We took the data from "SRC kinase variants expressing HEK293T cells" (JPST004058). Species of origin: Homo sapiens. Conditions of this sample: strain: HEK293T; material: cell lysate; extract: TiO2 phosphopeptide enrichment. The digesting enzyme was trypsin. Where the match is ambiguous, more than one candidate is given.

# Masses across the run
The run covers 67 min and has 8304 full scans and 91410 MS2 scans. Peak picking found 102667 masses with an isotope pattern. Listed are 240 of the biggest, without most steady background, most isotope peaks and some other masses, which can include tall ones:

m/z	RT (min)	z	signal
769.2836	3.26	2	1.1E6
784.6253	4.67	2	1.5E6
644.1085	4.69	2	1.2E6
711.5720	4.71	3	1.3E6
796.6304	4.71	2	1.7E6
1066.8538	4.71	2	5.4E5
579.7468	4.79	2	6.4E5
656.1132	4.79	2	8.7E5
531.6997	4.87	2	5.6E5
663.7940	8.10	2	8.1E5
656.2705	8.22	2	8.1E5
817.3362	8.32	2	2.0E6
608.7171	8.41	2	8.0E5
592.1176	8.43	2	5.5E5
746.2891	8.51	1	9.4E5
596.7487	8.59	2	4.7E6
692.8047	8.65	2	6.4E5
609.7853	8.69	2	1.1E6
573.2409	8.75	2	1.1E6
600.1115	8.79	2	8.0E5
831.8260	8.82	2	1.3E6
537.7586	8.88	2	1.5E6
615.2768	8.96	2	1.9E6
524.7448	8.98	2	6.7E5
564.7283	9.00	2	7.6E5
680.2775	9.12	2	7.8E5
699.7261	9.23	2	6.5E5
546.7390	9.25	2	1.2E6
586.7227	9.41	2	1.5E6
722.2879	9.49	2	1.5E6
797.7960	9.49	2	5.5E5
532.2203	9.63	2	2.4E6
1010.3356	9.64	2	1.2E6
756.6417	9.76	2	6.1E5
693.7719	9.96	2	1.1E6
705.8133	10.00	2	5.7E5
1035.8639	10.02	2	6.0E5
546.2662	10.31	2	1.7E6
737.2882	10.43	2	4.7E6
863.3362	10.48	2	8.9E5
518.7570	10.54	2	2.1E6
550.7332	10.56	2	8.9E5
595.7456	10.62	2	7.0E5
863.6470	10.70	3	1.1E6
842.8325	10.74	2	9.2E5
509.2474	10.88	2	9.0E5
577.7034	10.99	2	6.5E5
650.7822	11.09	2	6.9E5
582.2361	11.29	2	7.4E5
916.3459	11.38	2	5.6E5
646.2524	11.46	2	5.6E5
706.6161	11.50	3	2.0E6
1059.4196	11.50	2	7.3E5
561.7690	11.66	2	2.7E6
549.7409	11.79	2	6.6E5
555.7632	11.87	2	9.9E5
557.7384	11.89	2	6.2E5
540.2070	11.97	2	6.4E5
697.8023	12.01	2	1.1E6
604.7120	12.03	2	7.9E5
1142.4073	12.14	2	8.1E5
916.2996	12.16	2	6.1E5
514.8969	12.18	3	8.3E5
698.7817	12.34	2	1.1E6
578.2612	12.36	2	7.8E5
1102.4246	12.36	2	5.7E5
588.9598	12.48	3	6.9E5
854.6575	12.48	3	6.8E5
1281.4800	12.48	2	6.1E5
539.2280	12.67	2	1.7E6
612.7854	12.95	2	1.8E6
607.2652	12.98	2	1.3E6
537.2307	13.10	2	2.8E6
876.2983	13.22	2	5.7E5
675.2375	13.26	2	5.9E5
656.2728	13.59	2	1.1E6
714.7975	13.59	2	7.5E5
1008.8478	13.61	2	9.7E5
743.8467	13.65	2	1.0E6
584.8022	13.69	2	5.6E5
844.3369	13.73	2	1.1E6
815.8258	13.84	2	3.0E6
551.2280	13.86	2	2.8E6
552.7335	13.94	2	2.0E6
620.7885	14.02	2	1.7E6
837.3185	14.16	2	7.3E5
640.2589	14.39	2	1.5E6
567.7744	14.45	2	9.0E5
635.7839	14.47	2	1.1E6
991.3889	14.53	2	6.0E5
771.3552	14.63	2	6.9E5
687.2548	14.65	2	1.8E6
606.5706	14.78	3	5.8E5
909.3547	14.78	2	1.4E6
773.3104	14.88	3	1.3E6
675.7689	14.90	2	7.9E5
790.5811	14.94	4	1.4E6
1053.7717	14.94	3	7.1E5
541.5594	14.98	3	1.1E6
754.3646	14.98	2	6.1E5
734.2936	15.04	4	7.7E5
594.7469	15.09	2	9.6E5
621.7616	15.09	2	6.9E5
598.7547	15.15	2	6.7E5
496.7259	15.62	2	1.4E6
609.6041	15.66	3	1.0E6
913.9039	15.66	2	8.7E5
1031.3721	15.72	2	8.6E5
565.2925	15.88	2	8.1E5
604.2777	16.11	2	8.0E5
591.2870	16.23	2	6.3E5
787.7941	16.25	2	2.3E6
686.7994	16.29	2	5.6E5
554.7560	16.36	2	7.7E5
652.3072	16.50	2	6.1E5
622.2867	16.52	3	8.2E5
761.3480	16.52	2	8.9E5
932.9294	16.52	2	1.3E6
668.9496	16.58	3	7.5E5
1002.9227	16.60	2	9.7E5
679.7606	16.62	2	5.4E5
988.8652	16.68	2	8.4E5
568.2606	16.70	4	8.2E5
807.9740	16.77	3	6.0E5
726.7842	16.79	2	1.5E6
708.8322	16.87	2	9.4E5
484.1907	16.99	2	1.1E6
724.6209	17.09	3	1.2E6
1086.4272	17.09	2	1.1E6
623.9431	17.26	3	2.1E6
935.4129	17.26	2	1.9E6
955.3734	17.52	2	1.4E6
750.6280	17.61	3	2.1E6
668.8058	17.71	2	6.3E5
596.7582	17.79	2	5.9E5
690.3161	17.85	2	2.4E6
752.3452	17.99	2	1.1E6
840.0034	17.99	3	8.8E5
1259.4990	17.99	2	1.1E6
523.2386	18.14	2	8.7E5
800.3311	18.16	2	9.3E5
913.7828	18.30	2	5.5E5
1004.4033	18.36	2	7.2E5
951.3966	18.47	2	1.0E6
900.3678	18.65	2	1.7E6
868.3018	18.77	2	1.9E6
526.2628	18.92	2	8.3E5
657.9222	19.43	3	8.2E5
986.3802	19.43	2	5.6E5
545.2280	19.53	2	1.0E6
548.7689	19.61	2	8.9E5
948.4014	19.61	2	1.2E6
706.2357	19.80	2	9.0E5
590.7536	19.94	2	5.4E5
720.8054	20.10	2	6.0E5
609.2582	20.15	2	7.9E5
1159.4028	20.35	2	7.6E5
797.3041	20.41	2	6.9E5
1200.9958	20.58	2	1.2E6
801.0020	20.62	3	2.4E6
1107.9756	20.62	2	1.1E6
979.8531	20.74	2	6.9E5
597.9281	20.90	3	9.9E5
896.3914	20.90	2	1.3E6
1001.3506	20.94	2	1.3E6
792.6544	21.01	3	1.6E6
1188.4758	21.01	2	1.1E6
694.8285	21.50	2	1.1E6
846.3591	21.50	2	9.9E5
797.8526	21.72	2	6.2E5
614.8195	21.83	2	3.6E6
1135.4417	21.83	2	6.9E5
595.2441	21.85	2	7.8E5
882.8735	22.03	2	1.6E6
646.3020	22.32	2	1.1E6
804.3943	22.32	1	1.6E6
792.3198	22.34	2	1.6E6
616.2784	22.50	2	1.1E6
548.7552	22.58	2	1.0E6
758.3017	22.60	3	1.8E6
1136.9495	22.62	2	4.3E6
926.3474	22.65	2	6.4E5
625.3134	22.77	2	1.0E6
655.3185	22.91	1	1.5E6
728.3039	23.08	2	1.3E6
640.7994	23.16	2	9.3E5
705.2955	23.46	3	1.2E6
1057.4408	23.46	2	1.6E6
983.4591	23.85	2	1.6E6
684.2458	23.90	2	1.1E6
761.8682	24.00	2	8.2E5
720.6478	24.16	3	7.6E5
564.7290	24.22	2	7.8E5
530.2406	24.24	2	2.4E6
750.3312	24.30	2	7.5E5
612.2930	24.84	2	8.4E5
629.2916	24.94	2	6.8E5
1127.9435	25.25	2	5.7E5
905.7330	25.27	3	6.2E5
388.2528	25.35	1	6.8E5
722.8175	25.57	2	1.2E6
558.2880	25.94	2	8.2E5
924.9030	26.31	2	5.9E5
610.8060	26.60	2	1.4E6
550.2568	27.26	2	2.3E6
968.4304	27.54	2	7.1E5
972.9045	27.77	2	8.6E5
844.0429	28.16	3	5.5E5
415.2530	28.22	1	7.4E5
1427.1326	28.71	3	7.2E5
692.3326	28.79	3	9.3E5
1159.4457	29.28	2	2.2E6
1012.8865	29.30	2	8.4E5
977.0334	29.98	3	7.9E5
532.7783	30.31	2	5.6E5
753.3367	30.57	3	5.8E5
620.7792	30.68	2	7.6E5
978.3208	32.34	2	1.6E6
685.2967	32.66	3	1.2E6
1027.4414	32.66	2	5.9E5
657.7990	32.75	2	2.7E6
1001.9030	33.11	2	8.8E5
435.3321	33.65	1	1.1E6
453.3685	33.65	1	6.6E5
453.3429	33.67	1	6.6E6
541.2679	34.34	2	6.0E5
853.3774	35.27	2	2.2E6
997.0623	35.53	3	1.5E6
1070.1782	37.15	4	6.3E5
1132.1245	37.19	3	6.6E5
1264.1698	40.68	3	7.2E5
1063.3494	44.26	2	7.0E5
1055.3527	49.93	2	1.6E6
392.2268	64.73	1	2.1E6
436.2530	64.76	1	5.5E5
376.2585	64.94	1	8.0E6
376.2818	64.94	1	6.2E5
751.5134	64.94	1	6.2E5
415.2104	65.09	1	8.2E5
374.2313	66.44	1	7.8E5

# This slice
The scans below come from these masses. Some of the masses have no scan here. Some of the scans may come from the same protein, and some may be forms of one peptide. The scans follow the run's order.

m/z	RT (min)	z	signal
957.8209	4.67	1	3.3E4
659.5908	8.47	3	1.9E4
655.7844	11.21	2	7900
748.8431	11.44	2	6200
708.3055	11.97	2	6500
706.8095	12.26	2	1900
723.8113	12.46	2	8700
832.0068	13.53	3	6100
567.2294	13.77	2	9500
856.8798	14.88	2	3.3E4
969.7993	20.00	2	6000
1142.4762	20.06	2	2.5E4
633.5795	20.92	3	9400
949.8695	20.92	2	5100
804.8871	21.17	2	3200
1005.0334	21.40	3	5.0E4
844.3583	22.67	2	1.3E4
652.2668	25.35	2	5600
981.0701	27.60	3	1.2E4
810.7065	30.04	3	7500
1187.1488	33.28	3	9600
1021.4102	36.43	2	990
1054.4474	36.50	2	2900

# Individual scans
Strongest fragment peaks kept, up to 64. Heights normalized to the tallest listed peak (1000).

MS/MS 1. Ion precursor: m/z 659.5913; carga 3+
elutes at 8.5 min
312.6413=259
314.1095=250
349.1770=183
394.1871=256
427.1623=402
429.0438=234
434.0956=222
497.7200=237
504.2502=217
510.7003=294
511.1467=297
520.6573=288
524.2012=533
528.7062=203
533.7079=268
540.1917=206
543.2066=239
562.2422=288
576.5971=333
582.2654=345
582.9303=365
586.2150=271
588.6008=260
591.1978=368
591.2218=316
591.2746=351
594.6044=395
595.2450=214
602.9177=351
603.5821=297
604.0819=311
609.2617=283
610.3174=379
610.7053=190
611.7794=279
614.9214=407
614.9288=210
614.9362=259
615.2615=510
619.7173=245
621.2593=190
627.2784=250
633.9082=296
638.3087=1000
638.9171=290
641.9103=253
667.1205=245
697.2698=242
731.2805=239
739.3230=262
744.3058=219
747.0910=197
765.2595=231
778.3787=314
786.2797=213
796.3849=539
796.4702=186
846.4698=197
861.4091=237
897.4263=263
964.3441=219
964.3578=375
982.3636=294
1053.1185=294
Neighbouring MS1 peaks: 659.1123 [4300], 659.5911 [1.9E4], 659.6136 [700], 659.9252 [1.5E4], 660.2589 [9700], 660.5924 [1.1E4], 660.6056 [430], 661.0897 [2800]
Assignment: S(ph)RTGSESS(ph)QTGTSTTSSR
ID confidence: less likely
Other possibilities: SRTGS(ph)ESS(ph)QTGTSTTSSR - less likely; SRTGS(ph)ES(ph)SQTGTSTTSSR - less likely; S(ph)RTGSES(ph)SQTGTSTTSSR - less likely
Ion assignments (first sequence): y3 = 349.1770; y10-H2O++ = 504.2502; b10++ = 591.1978; y12-H3PO4++ = 591.2746; b11-H2O++ = 610.7053; b11++ = 619.7173; y6 = 638.3087; y8-H2O = 778.3787; y8 = 796.3849; y9 = 897.4263; b9-H3PO4 = 982.3636

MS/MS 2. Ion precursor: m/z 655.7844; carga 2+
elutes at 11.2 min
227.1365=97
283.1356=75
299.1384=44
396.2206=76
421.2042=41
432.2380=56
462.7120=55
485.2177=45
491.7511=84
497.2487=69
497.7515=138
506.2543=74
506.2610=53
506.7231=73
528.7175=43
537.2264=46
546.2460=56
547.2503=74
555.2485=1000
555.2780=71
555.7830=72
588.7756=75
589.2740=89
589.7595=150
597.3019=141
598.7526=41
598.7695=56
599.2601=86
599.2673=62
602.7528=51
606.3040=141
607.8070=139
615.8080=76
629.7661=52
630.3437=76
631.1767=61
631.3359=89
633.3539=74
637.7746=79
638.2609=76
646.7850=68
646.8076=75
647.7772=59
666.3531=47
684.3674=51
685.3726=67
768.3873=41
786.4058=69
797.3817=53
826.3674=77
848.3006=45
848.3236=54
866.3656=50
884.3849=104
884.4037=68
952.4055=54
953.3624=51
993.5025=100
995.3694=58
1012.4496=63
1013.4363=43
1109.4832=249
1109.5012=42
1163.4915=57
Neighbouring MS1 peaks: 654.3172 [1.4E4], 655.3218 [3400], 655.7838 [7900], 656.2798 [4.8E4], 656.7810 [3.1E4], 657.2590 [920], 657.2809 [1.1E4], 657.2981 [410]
Assignment: NSPQSS(ph)PTSTPK
ID confidence: more likely than not
Other possibilities: NSPQS(ph)SPTSTPK - less likely
Ion assignments (first sequence): y2-NH3 = 227.1365; b3 = 299.1384; y4 = 432.2380; y10-H3PO4++ = 506.2610; y9++ = 506.7231; y10-H2O++ = 546.2460; y10++ = 555.2485; y11-H2O++ = 589.7595; y11++ = 598.7695; y11++ 13C = 599.2673; y6 = 630.3437; precursor-H2O++ = 646.7850; y8-H3PO4 = 786.4058; y8-H2O = 866.3656; y8 = 884.3849; y9 = 1012.4496; y10 = 1109.4832

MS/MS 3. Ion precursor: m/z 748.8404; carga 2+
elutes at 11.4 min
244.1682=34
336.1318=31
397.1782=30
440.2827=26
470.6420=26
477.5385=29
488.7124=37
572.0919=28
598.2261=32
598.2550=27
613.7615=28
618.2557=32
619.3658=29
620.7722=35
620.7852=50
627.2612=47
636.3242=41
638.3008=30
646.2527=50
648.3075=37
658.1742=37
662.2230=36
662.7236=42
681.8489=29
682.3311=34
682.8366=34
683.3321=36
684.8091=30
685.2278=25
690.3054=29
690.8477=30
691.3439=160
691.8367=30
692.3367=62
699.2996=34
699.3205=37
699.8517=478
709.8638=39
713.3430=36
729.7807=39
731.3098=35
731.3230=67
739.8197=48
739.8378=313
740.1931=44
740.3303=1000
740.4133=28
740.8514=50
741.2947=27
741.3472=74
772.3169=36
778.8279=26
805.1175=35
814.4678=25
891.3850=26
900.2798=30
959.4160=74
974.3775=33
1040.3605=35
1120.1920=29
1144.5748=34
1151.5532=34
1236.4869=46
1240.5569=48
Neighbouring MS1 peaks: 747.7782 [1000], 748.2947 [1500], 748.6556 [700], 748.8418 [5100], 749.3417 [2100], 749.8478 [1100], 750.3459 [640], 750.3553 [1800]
Assignment: QQSSSSRES(ph)PVPK
ID confidence: about even
Other possibilities: QQS(ph)SSSRESPVPK - less likely; QQSSSS(ph)RESPVPK - less likely; QQSS(ph)SSRESPVPK - less likely
Ion assignments (first sequence): y2 = 244.1682; y4 = 440.2827; b11-H2O++ = 618.2557; y11++ = 620.7852; b11++ = 627.2612; y12++ = 684.8091; precursor-H3PO4++ = 699.8517; precursor-H2O++ = 739.8378; precursor-NH3++ = 740.3303; b9-H3PO4 = 959.4160; b9-NH3 = 1040.3605; b11-NH3 = 1236.4869; y11 = 1240.5569

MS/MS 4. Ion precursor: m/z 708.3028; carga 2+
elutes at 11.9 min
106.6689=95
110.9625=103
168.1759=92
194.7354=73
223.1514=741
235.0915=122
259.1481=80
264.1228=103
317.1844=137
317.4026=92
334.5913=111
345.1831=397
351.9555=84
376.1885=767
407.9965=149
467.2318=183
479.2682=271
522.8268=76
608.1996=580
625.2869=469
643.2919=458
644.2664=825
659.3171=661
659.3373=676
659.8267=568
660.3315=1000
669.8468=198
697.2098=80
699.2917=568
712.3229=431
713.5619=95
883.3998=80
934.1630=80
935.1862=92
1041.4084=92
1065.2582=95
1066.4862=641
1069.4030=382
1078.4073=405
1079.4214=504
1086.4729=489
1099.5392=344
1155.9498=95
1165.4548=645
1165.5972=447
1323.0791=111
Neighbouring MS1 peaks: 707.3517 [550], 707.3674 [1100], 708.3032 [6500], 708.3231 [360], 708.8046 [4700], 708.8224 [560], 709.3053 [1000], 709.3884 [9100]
Assignment: HLSEGTNSY(ph)ATR
ID confidence: highly likely
Ion assignments: a2 = 223.1514; b4 = 467.2318; b6 = 625.2869; precursor-H3PO4++ = 659.3171; precursor-H2O++ = 699.2917; a9 = 1041.4084; b9 = 1069.4030; y9 = 1078.4073; y10 = 1165.4548

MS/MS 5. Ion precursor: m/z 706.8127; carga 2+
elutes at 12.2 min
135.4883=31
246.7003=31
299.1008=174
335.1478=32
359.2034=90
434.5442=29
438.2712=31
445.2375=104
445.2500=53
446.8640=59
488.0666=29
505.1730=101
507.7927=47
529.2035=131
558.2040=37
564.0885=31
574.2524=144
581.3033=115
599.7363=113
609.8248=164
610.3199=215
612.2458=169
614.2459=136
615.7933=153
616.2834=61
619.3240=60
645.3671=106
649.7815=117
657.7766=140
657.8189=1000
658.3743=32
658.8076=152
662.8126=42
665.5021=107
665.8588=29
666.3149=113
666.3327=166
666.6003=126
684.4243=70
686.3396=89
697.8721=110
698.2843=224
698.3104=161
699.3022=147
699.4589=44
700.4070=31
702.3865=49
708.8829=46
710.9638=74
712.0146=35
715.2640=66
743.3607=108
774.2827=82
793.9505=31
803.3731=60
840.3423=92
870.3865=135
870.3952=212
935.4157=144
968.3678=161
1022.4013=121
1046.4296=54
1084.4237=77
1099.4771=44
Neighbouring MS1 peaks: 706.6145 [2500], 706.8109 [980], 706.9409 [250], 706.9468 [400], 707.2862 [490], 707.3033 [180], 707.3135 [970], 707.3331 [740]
Assignment: RESEALDS(ph)PNSK
ID confidence: highly likely
Ion assignments: y4 = 445.2375; precursor-H3PO4++ = 657.8189; b6 = 686.3396; precursor-NH3++ = 698.2843; y7 = 840.3423; b8-H3PO4 = 870.3952; b8 = 968.3678; y9-H2O = 1022.4013

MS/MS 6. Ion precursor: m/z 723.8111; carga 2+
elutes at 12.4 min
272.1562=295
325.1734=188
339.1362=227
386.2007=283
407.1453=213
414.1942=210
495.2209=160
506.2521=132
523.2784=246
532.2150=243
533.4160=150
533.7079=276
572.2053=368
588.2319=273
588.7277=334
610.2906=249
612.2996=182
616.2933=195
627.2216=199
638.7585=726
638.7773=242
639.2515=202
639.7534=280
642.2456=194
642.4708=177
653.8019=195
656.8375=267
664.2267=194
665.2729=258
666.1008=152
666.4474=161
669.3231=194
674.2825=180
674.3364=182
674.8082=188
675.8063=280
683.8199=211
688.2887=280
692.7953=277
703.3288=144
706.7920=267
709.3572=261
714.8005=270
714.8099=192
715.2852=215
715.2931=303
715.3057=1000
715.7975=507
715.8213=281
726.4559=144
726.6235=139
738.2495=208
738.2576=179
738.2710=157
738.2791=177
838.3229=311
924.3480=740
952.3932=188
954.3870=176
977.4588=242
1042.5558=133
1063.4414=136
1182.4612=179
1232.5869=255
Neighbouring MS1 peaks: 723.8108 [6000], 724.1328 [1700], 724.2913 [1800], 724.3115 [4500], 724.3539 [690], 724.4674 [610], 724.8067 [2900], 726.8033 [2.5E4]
Assignment: AVTNHSVY(ph)C(cam)STK
ID confidence: almost certain
Ion assignments: b3 = 272.1562; b4 = 386.2007; y4 = 495.2209; y9++ = 588.2319; b6 = 610.2906; y10++ = 638.7585; b11-NH3++ = 642.2456; precursor-H3PO4++ = 674.8082; y11++ = 688.2887; b7 = 709.3572; precursor-H2O++ = 714.8005; precursor-NH3++ = 715.2931; precursor-NH3++ 13C = 715.7975; y5 = 738.2495; y7 = 924.3480; b8 = 952.3932

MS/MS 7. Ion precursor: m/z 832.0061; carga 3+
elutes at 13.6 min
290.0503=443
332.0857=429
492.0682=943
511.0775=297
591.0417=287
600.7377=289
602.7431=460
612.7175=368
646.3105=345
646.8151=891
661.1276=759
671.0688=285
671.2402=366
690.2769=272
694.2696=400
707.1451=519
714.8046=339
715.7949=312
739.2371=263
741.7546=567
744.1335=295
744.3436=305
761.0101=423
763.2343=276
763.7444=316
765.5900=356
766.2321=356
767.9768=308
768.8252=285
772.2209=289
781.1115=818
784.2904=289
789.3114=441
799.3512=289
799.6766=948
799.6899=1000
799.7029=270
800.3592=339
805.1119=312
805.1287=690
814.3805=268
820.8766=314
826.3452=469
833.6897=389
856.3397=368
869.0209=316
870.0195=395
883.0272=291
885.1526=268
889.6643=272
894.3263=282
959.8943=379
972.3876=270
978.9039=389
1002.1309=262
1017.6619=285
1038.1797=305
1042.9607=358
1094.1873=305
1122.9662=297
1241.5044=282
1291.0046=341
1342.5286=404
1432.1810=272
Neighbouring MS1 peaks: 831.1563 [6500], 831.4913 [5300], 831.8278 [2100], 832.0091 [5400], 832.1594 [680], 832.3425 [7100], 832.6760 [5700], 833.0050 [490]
Assignment: none found

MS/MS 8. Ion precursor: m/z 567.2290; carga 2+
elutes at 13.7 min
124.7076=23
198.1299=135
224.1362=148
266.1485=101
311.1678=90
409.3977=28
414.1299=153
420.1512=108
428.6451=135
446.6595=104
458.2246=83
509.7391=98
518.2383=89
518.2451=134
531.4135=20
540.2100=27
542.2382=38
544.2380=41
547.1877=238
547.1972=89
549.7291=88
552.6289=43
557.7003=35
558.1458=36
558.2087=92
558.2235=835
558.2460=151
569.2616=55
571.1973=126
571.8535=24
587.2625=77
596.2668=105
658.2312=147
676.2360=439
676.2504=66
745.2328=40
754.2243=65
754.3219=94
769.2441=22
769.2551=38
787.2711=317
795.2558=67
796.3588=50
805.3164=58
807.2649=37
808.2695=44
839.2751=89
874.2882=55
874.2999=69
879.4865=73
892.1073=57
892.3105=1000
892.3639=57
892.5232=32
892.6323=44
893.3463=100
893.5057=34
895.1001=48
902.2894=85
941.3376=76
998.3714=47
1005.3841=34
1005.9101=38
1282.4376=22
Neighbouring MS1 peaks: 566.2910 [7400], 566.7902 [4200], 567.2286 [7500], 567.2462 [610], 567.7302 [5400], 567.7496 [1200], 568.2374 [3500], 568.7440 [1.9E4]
Assignment: QLSEEY(ph)ER
ID confidence: highly likely
Ion assignments: b2-H2O = 224.1362; b3-H2O = 311.1678; y6++ = 446.6595; b4 = 458.2246; precursor-H3PO4++ = 518.2383; y3 = 547.1877; precursor-H2O++ = 558.2235; b5-H2O = 569.2616; b5 = 587.2625; y4-H2O = 658.2312; y4 = 676.2360; y5-H2O = 787.2711; y6-H2O = 874.2999; y6 = 892.3105; b7-H2O = 941.3376; y7 = 1005.3841

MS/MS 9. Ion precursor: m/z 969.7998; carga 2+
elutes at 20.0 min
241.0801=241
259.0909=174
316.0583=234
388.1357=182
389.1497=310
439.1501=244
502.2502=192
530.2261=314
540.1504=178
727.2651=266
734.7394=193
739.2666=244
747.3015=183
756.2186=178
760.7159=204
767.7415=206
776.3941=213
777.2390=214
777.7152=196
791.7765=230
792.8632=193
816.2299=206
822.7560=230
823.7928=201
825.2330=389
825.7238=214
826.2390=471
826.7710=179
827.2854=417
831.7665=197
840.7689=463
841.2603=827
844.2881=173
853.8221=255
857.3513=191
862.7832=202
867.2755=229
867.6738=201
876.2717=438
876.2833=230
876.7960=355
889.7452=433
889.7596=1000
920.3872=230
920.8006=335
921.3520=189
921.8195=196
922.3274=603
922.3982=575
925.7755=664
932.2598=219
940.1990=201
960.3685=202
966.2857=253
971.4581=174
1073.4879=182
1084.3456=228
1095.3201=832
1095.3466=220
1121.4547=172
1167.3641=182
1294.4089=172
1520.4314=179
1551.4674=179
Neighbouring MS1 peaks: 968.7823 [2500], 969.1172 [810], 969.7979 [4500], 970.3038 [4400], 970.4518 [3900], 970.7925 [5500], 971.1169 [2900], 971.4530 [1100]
Assignment: (pyro)-QYHES(ph)EEES(ph)EEEEAA
ID confidence: about even
Other possibilities: (pyro)-QY(ph)HESEEES(ph)EEEEAA - less likely
Ion assignments (first sequence): internal-EEE = 388.1357; b6-H3PO4 = 739.2666; b11++ = 760.7159; b12-H2O++ = 816.2299; b12++ = 825.2330; y7-H2O = 826.2390; b13-H3PO4++ = 840.7689; b14-H3PO4++ = 876.2833; b13++ = 889.7596; precursor-H3PO4++ = 920.8006; b7 = 966.2857; y9-H2O = 1084.3456; b8 = 1095.3201; b11 = 1520.4314; b12-H3PO4 = 1551.4674

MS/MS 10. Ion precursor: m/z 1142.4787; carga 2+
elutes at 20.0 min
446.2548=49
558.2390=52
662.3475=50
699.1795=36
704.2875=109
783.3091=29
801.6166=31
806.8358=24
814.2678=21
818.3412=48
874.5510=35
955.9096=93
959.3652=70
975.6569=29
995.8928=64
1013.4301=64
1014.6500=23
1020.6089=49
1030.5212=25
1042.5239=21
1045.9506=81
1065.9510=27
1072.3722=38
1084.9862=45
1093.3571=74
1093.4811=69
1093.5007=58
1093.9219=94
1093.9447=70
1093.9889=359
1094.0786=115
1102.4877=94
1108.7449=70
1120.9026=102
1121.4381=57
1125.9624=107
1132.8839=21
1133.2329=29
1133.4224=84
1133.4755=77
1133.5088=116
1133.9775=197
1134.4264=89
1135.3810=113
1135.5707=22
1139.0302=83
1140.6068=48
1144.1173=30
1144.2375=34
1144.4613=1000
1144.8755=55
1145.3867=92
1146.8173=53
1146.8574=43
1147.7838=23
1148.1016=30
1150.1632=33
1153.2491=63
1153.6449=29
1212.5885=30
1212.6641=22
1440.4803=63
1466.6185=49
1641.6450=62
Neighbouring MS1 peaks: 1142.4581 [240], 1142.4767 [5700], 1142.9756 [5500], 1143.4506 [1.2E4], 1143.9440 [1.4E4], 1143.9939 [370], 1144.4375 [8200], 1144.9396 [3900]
Assignment: MLENTDNSS(ph)PSTEHSQGLEK
ID confidence: more likely than not
Other possibilities: MLENTDNS(ph)SPSTEHSQGLEK - less likely
Ion assignments (first sequence): y4 = 446.2548; b6 = 704.2875; b15-H3PO4++ = 806.8358; b7 = 818.3412; y17++ = 955.9096; b18-H2O++ = 995.8928; b9 = 1072.3722; precursor-H3PO4++ = 1093.4811; precursor-H2O++ = 1133.4755; precursor-NH3++ = 1133.9775; y11 = 1212.5885; y13 = 1466.6185

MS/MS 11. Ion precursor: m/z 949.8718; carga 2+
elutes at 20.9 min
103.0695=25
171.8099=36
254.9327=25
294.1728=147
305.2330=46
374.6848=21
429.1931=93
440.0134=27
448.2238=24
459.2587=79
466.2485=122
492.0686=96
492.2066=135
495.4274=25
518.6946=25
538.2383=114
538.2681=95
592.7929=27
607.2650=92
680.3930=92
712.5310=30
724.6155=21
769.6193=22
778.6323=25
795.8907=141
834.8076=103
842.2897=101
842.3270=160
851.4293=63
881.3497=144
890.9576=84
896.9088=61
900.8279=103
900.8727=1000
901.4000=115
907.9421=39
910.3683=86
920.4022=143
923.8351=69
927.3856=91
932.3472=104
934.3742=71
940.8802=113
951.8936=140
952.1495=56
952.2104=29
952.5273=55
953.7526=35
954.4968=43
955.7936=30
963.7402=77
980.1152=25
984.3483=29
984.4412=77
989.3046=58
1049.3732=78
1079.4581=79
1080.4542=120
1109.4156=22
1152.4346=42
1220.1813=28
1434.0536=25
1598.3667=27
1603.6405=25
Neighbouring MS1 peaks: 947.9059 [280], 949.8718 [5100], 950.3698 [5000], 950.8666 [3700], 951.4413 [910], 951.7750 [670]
Assignment: HREDS(ph)DVEMVEDDSR
ID confidence: highly likely
Ion assignments: b2 = 294.1728; y4 = 492.2066; b4 = 538.2383; b5-H3PO4 = 607.2650; y14++ = 881.3497; precursor-H3PO4++ = 900.8727; y9 = 1079.4581

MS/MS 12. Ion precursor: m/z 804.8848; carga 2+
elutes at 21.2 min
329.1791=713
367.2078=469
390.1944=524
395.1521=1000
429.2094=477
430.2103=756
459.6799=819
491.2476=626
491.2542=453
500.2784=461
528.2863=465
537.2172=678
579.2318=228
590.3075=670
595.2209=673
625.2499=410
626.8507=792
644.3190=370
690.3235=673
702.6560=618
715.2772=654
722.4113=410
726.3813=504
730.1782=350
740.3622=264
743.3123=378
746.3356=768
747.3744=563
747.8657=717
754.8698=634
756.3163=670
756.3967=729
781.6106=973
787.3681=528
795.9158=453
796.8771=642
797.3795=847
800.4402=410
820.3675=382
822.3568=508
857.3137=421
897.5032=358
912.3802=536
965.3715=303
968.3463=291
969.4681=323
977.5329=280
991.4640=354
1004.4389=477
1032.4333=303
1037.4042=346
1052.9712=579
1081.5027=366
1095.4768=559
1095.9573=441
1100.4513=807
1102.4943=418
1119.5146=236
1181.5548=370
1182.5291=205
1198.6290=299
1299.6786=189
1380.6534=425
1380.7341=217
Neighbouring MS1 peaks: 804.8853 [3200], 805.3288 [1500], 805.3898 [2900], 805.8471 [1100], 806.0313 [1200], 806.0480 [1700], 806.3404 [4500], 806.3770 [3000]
Assignment: TQAQVNS(ph)PIVTENK
ID confidence: more likely than not
Other possibilities: T(ph)QAQVNSPIVTENK - less likely
Ion assignments (first sequence): y3 = 390.1944; b4 = 429.2094; y4 = 491.2476; a5 = 500.2784; b5 = 528.2863; y5 = 590.3075; y12++ = 690.3235; y7 = 800.4402; y9 = 1081.5027

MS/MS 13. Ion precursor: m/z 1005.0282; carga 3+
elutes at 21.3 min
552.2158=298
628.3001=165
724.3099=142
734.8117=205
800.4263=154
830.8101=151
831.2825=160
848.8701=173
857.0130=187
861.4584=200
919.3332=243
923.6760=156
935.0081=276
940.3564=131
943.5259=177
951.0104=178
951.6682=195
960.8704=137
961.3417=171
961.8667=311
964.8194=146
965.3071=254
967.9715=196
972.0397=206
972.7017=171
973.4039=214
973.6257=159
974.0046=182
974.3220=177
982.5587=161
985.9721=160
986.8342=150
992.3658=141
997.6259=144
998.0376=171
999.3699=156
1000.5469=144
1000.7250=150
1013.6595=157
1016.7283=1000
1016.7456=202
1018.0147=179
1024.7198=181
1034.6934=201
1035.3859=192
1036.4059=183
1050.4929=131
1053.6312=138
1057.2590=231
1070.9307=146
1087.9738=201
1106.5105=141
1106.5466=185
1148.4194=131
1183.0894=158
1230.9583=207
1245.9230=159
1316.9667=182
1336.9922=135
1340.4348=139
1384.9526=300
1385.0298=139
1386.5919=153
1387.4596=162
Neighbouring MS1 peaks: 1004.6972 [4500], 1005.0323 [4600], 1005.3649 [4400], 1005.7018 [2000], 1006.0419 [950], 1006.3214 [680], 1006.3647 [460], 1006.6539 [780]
Assignment: no peptide assigned

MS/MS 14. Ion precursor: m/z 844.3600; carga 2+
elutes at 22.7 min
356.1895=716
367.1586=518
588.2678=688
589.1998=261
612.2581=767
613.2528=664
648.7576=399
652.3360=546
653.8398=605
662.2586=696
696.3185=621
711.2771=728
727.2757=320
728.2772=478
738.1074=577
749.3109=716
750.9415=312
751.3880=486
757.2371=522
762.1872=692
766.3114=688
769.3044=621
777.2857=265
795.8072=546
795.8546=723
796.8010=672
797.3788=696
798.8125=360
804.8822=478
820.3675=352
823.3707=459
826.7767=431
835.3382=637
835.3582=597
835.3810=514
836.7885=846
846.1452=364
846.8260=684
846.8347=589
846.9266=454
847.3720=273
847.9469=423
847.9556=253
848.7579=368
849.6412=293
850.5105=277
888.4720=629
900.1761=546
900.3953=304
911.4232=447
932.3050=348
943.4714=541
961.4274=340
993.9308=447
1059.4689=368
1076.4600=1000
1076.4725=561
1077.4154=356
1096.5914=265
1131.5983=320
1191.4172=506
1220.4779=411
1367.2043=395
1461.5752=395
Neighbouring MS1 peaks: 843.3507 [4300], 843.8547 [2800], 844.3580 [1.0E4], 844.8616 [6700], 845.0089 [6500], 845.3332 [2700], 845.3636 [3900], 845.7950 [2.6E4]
Assignment: ARPATDSFDDY(ph)PPR
ID confidence: about even
Ion assignments: y4 = 612.2581; y5 = 727.2757; precursor-H2O++ = 835.3582; b9 = 961.4274; b10 = 1076.4600; y9 = 1191.4172

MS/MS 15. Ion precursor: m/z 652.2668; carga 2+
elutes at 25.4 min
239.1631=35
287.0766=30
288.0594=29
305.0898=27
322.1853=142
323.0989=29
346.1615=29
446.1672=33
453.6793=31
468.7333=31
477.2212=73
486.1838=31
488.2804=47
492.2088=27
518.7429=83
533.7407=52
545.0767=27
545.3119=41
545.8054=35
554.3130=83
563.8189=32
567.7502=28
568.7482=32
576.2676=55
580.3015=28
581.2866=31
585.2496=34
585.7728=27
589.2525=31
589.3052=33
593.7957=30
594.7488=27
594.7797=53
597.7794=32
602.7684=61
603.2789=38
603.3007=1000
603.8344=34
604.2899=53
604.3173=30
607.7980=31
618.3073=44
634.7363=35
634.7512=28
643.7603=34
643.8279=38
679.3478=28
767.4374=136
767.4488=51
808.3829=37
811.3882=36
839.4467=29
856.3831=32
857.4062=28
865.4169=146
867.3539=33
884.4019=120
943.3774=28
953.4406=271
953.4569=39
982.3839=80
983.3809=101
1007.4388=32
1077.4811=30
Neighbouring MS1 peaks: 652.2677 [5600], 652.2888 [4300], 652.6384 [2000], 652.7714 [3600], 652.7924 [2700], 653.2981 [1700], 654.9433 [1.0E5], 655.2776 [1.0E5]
Assignment: unassigned

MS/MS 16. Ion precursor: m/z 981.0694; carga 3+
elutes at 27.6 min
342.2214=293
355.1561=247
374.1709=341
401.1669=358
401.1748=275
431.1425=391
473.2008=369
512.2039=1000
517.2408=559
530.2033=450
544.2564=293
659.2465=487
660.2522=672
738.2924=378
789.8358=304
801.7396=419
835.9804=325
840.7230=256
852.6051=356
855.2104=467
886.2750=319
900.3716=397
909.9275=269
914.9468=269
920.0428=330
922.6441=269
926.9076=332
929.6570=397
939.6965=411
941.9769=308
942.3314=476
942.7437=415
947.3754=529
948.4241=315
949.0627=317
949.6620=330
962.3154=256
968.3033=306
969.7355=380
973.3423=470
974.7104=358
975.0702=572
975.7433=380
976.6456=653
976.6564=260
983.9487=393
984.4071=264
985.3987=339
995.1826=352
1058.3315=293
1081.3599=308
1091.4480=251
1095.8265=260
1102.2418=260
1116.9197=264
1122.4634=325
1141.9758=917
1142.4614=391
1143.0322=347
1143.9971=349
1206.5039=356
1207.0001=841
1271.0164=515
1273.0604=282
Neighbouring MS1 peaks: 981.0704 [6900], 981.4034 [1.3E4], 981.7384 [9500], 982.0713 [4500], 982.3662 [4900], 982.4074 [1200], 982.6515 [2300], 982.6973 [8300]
Assignment: EGDVEEPTDDSLPT(ph)TGDAGGREPMEEK
ID confidence: less likely
Other possibilities: EGDVEEPTDDSLPTT(ph)GDAGGREPMEEK - less likely; EGDVEEPTDDS(ph)LPTTGDAGGREPMEEK - less likely
Ion assignments (first sequence): b4 = 401.1669; b5-H2O = 512.2039; b5 = 530.2033; b6 = 659.2465; b7-H2O = 738.2924; precursor-H3PO4+++ = 948.4241; precursor-H2O+++ = 975.0702; y18++ = 985.3987; y21++ = 1141.9758; y22++ = 1206.5039; y22++ 13C = 1207.0001; y23++ = 1271.0164

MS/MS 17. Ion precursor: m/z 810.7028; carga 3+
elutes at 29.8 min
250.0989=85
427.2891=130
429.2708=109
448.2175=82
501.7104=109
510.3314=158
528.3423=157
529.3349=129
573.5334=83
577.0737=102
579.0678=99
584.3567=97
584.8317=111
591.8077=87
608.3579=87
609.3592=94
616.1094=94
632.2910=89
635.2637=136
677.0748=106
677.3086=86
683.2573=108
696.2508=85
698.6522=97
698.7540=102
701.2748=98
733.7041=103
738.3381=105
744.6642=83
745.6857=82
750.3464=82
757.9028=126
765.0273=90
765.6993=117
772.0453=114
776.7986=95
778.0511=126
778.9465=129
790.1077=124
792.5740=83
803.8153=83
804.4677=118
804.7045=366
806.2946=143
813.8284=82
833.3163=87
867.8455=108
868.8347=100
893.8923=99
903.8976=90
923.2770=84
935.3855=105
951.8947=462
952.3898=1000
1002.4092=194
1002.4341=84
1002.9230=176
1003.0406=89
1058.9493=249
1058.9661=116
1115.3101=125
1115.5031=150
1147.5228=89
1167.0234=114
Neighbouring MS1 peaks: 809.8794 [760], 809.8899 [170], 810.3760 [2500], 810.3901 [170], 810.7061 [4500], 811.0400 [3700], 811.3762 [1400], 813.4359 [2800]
Assignment: VTLLTPAGATGSGGGTSGDSS(ph)KGEDK
ID confidence: less likely
Other possibilities: VTLLTPAGATGSGGGTSGDS(ph)SKGEDK - less likely; VTLLTPAGATGSGGGTS(ph)GDSSKGEDK - less likely; VTLLTPAGATGS(ph)GGGTSGDSSKGEDK - less likely
Ion assignments (first sequence): b4 = 427.2891; internal-TLLT = 429.2708; b5-H2O = 510.3314; b5 = 528.3423; precursor-H3PO4+++ = 778.0511; y17++ = 803.8153; precursor-H2O+++ = 804.7045; y19++ = 867.8455; y21++ = 951.8947; y21++ 13C = 952.3898; y22++ = 1002.4092; y23++ = 1058.9493; y24++ = 1115.5031

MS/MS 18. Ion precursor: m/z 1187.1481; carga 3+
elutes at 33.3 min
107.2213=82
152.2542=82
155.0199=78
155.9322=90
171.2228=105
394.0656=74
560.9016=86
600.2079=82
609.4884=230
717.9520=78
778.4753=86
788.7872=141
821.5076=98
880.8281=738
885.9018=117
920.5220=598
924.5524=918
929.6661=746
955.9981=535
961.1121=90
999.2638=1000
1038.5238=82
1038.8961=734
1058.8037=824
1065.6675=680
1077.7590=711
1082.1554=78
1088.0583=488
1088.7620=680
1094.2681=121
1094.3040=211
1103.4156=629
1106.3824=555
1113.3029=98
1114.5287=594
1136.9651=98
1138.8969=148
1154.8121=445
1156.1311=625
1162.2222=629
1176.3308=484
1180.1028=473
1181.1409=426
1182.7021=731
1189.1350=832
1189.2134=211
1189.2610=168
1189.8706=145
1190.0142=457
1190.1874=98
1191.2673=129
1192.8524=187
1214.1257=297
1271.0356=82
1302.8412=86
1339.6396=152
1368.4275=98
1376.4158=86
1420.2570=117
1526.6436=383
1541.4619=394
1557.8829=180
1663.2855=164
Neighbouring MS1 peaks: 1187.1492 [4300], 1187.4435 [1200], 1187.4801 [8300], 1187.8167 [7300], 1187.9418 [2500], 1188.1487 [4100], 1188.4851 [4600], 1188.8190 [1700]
Assignment: not identified

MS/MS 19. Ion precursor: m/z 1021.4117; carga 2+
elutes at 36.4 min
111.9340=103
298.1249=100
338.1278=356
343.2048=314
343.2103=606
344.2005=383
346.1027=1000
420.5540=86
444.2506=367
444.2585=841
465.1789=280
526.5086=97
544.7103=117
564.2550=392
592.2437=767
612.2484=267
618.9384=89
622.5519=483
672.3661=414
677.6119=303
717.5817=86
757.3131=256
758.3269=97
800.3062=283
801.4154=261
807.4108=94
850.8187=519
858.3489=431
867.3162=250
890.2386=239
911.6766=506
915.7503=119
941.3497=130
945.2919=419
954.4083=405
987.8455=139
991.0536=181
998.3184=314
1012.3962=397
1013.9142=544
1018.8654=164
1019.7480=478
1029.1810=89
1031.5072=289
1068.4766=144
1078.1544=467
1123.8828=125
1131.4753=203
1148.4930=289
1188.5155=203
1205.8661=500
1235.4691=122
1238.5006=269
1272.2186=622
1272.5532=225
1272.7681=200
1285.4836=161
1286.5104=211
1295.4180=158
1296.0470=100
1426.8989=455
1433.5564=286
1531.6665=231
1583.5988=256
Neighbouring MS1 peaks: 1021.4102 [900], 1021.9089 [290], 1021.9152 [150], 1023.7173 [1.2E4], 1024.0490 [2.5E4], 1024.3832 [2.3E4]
Assignment: ESM(ox)FVFS(ph)SDDEEVTPAR
ID confidence: about even
Other possibilities: ESM(ox)FVFSS(ph)DDEEVTPAR - less likely
Ion assignments (first sequence): y3 = 343.2103; b3-H2O = 346.1027; y4 = 444.2585; b5-H2O = 592.2437; y6 = 672.3661; b6 = 757.3131; y7 = 801.4154; precursor-H2O++ = 1012.3962; y11 = 1285.4836

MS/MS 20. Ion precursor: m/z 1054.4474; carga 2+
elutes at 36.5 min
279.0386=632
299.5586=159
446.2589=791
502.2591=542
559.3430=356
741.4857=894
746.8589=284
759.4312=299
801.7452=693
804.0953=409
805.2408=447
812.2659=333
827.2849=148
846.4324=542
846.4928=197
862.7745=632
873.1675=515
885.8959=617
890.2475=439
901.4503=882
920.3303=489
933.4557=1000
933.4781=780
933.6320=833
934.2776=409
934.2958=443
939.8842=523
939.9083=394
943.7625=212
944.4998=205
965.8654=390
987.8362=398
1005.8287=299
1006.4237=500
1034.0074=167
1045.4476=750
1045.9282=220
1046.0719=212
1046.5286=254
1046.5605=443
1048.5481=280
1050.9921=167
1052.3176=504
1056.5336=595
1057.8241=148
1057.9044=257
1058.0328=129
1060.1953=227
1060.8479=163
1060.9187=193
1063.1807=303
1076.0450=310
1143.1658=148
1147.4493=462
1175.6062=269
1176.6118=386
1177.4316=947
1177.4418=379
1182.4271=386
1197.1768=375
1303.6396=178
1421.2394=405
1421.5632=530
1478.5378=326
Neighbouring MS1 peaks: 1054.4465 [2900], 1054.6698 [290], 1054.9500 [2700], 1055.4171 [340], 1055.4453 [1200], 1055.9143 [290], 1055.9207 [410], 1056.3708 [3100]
Assignment: MVSDEY(ph)EQLSSEALEAAR
ID confidence: about even
Ion assignments: b6 = 805.2408; y8 = 846.4324; y9 = 933.4557; b7 = 934.2958; precursor-H2O++ = 1045.4476; precursor-NH3++ = 1045.9282; y10 = 1046.5605; y12 = 1303.6396; b12 = 1478.5378

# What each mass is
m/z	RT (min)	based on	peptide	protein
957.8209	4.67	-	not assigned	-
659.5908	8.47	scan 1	S(ph)RTGSESS(ph)QTGTSTTSSR (only a guess)	EIF4B, if the peptide is right
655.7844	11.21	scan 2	NSPQSS(ph)PTSTPK (site uncertain)	IVNS1ABP
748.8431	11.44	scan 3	QQSSSSRES(ph)PVPK (uncertain)	RASAL2, if the peptide is right
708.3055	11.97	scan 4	HLSEGTNSY(ph)ATR	MORC3
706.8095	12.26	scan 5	RESEALDS(ph)PNSK	ATXN1L
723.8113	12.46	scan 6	AVTNHSVY(ph)C(cam)STK	DCXR
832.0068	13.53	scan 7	not assigned	-
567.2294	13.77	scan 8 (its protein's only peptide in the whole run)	QLSEEY(ph)ER	SUPT7L (rests on one peptide)
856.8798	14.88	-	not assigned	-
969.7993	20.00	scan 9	(pyro)-QYHES(ph)EEES(ph)EEEEAA (site uncertain)	EIF1AD
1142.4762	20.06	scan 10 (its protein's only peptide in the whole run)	MLENTDNSS(ph)PSTEHSQGLEK (site uncertain)	ZC3HAV1L (rests on one peptide)
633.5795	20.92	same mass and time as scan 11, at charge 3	HREDS(ph)DVEMVEDDSR	MLH1
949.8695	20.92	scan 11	HREDS(ph)DVEMVEDDSR	MLH1
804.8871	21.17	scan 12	TQAQVNS(ph)PIVTENK (site uncertain)	ARHGAP32
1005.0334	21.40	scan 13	not assigned	-
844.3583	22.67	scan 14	ARPATDSFDDY(ph)PPR (uncertain)	EIF4B, if the peptide is right
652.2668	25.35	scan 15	not assigned	-
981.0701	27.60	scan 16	EGDVEEPTDDSLPT(ph)TGDAGGREPMEEK (only a guess)	GTF3C4, if the peptide is right
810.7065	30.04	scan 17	VTLLTPAGATGSGGGTSGDSS(ph)KGEDK (only a guess)	UPF3B, if the peptide is right
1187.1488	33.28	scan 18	not assigned	-
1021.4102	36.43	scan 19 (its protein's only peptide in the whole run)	ESM(ox)FVFS(ph)SDDEEVTPAR (site uncertain)	SESN1 (rests on one peptide)
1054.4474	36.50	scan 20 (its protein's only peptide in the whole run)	MVSDEY(ph)EQLSSEALEAAR (only a guess)	RPL10 (or a close relative), if the peptide is right (rests on one peptide)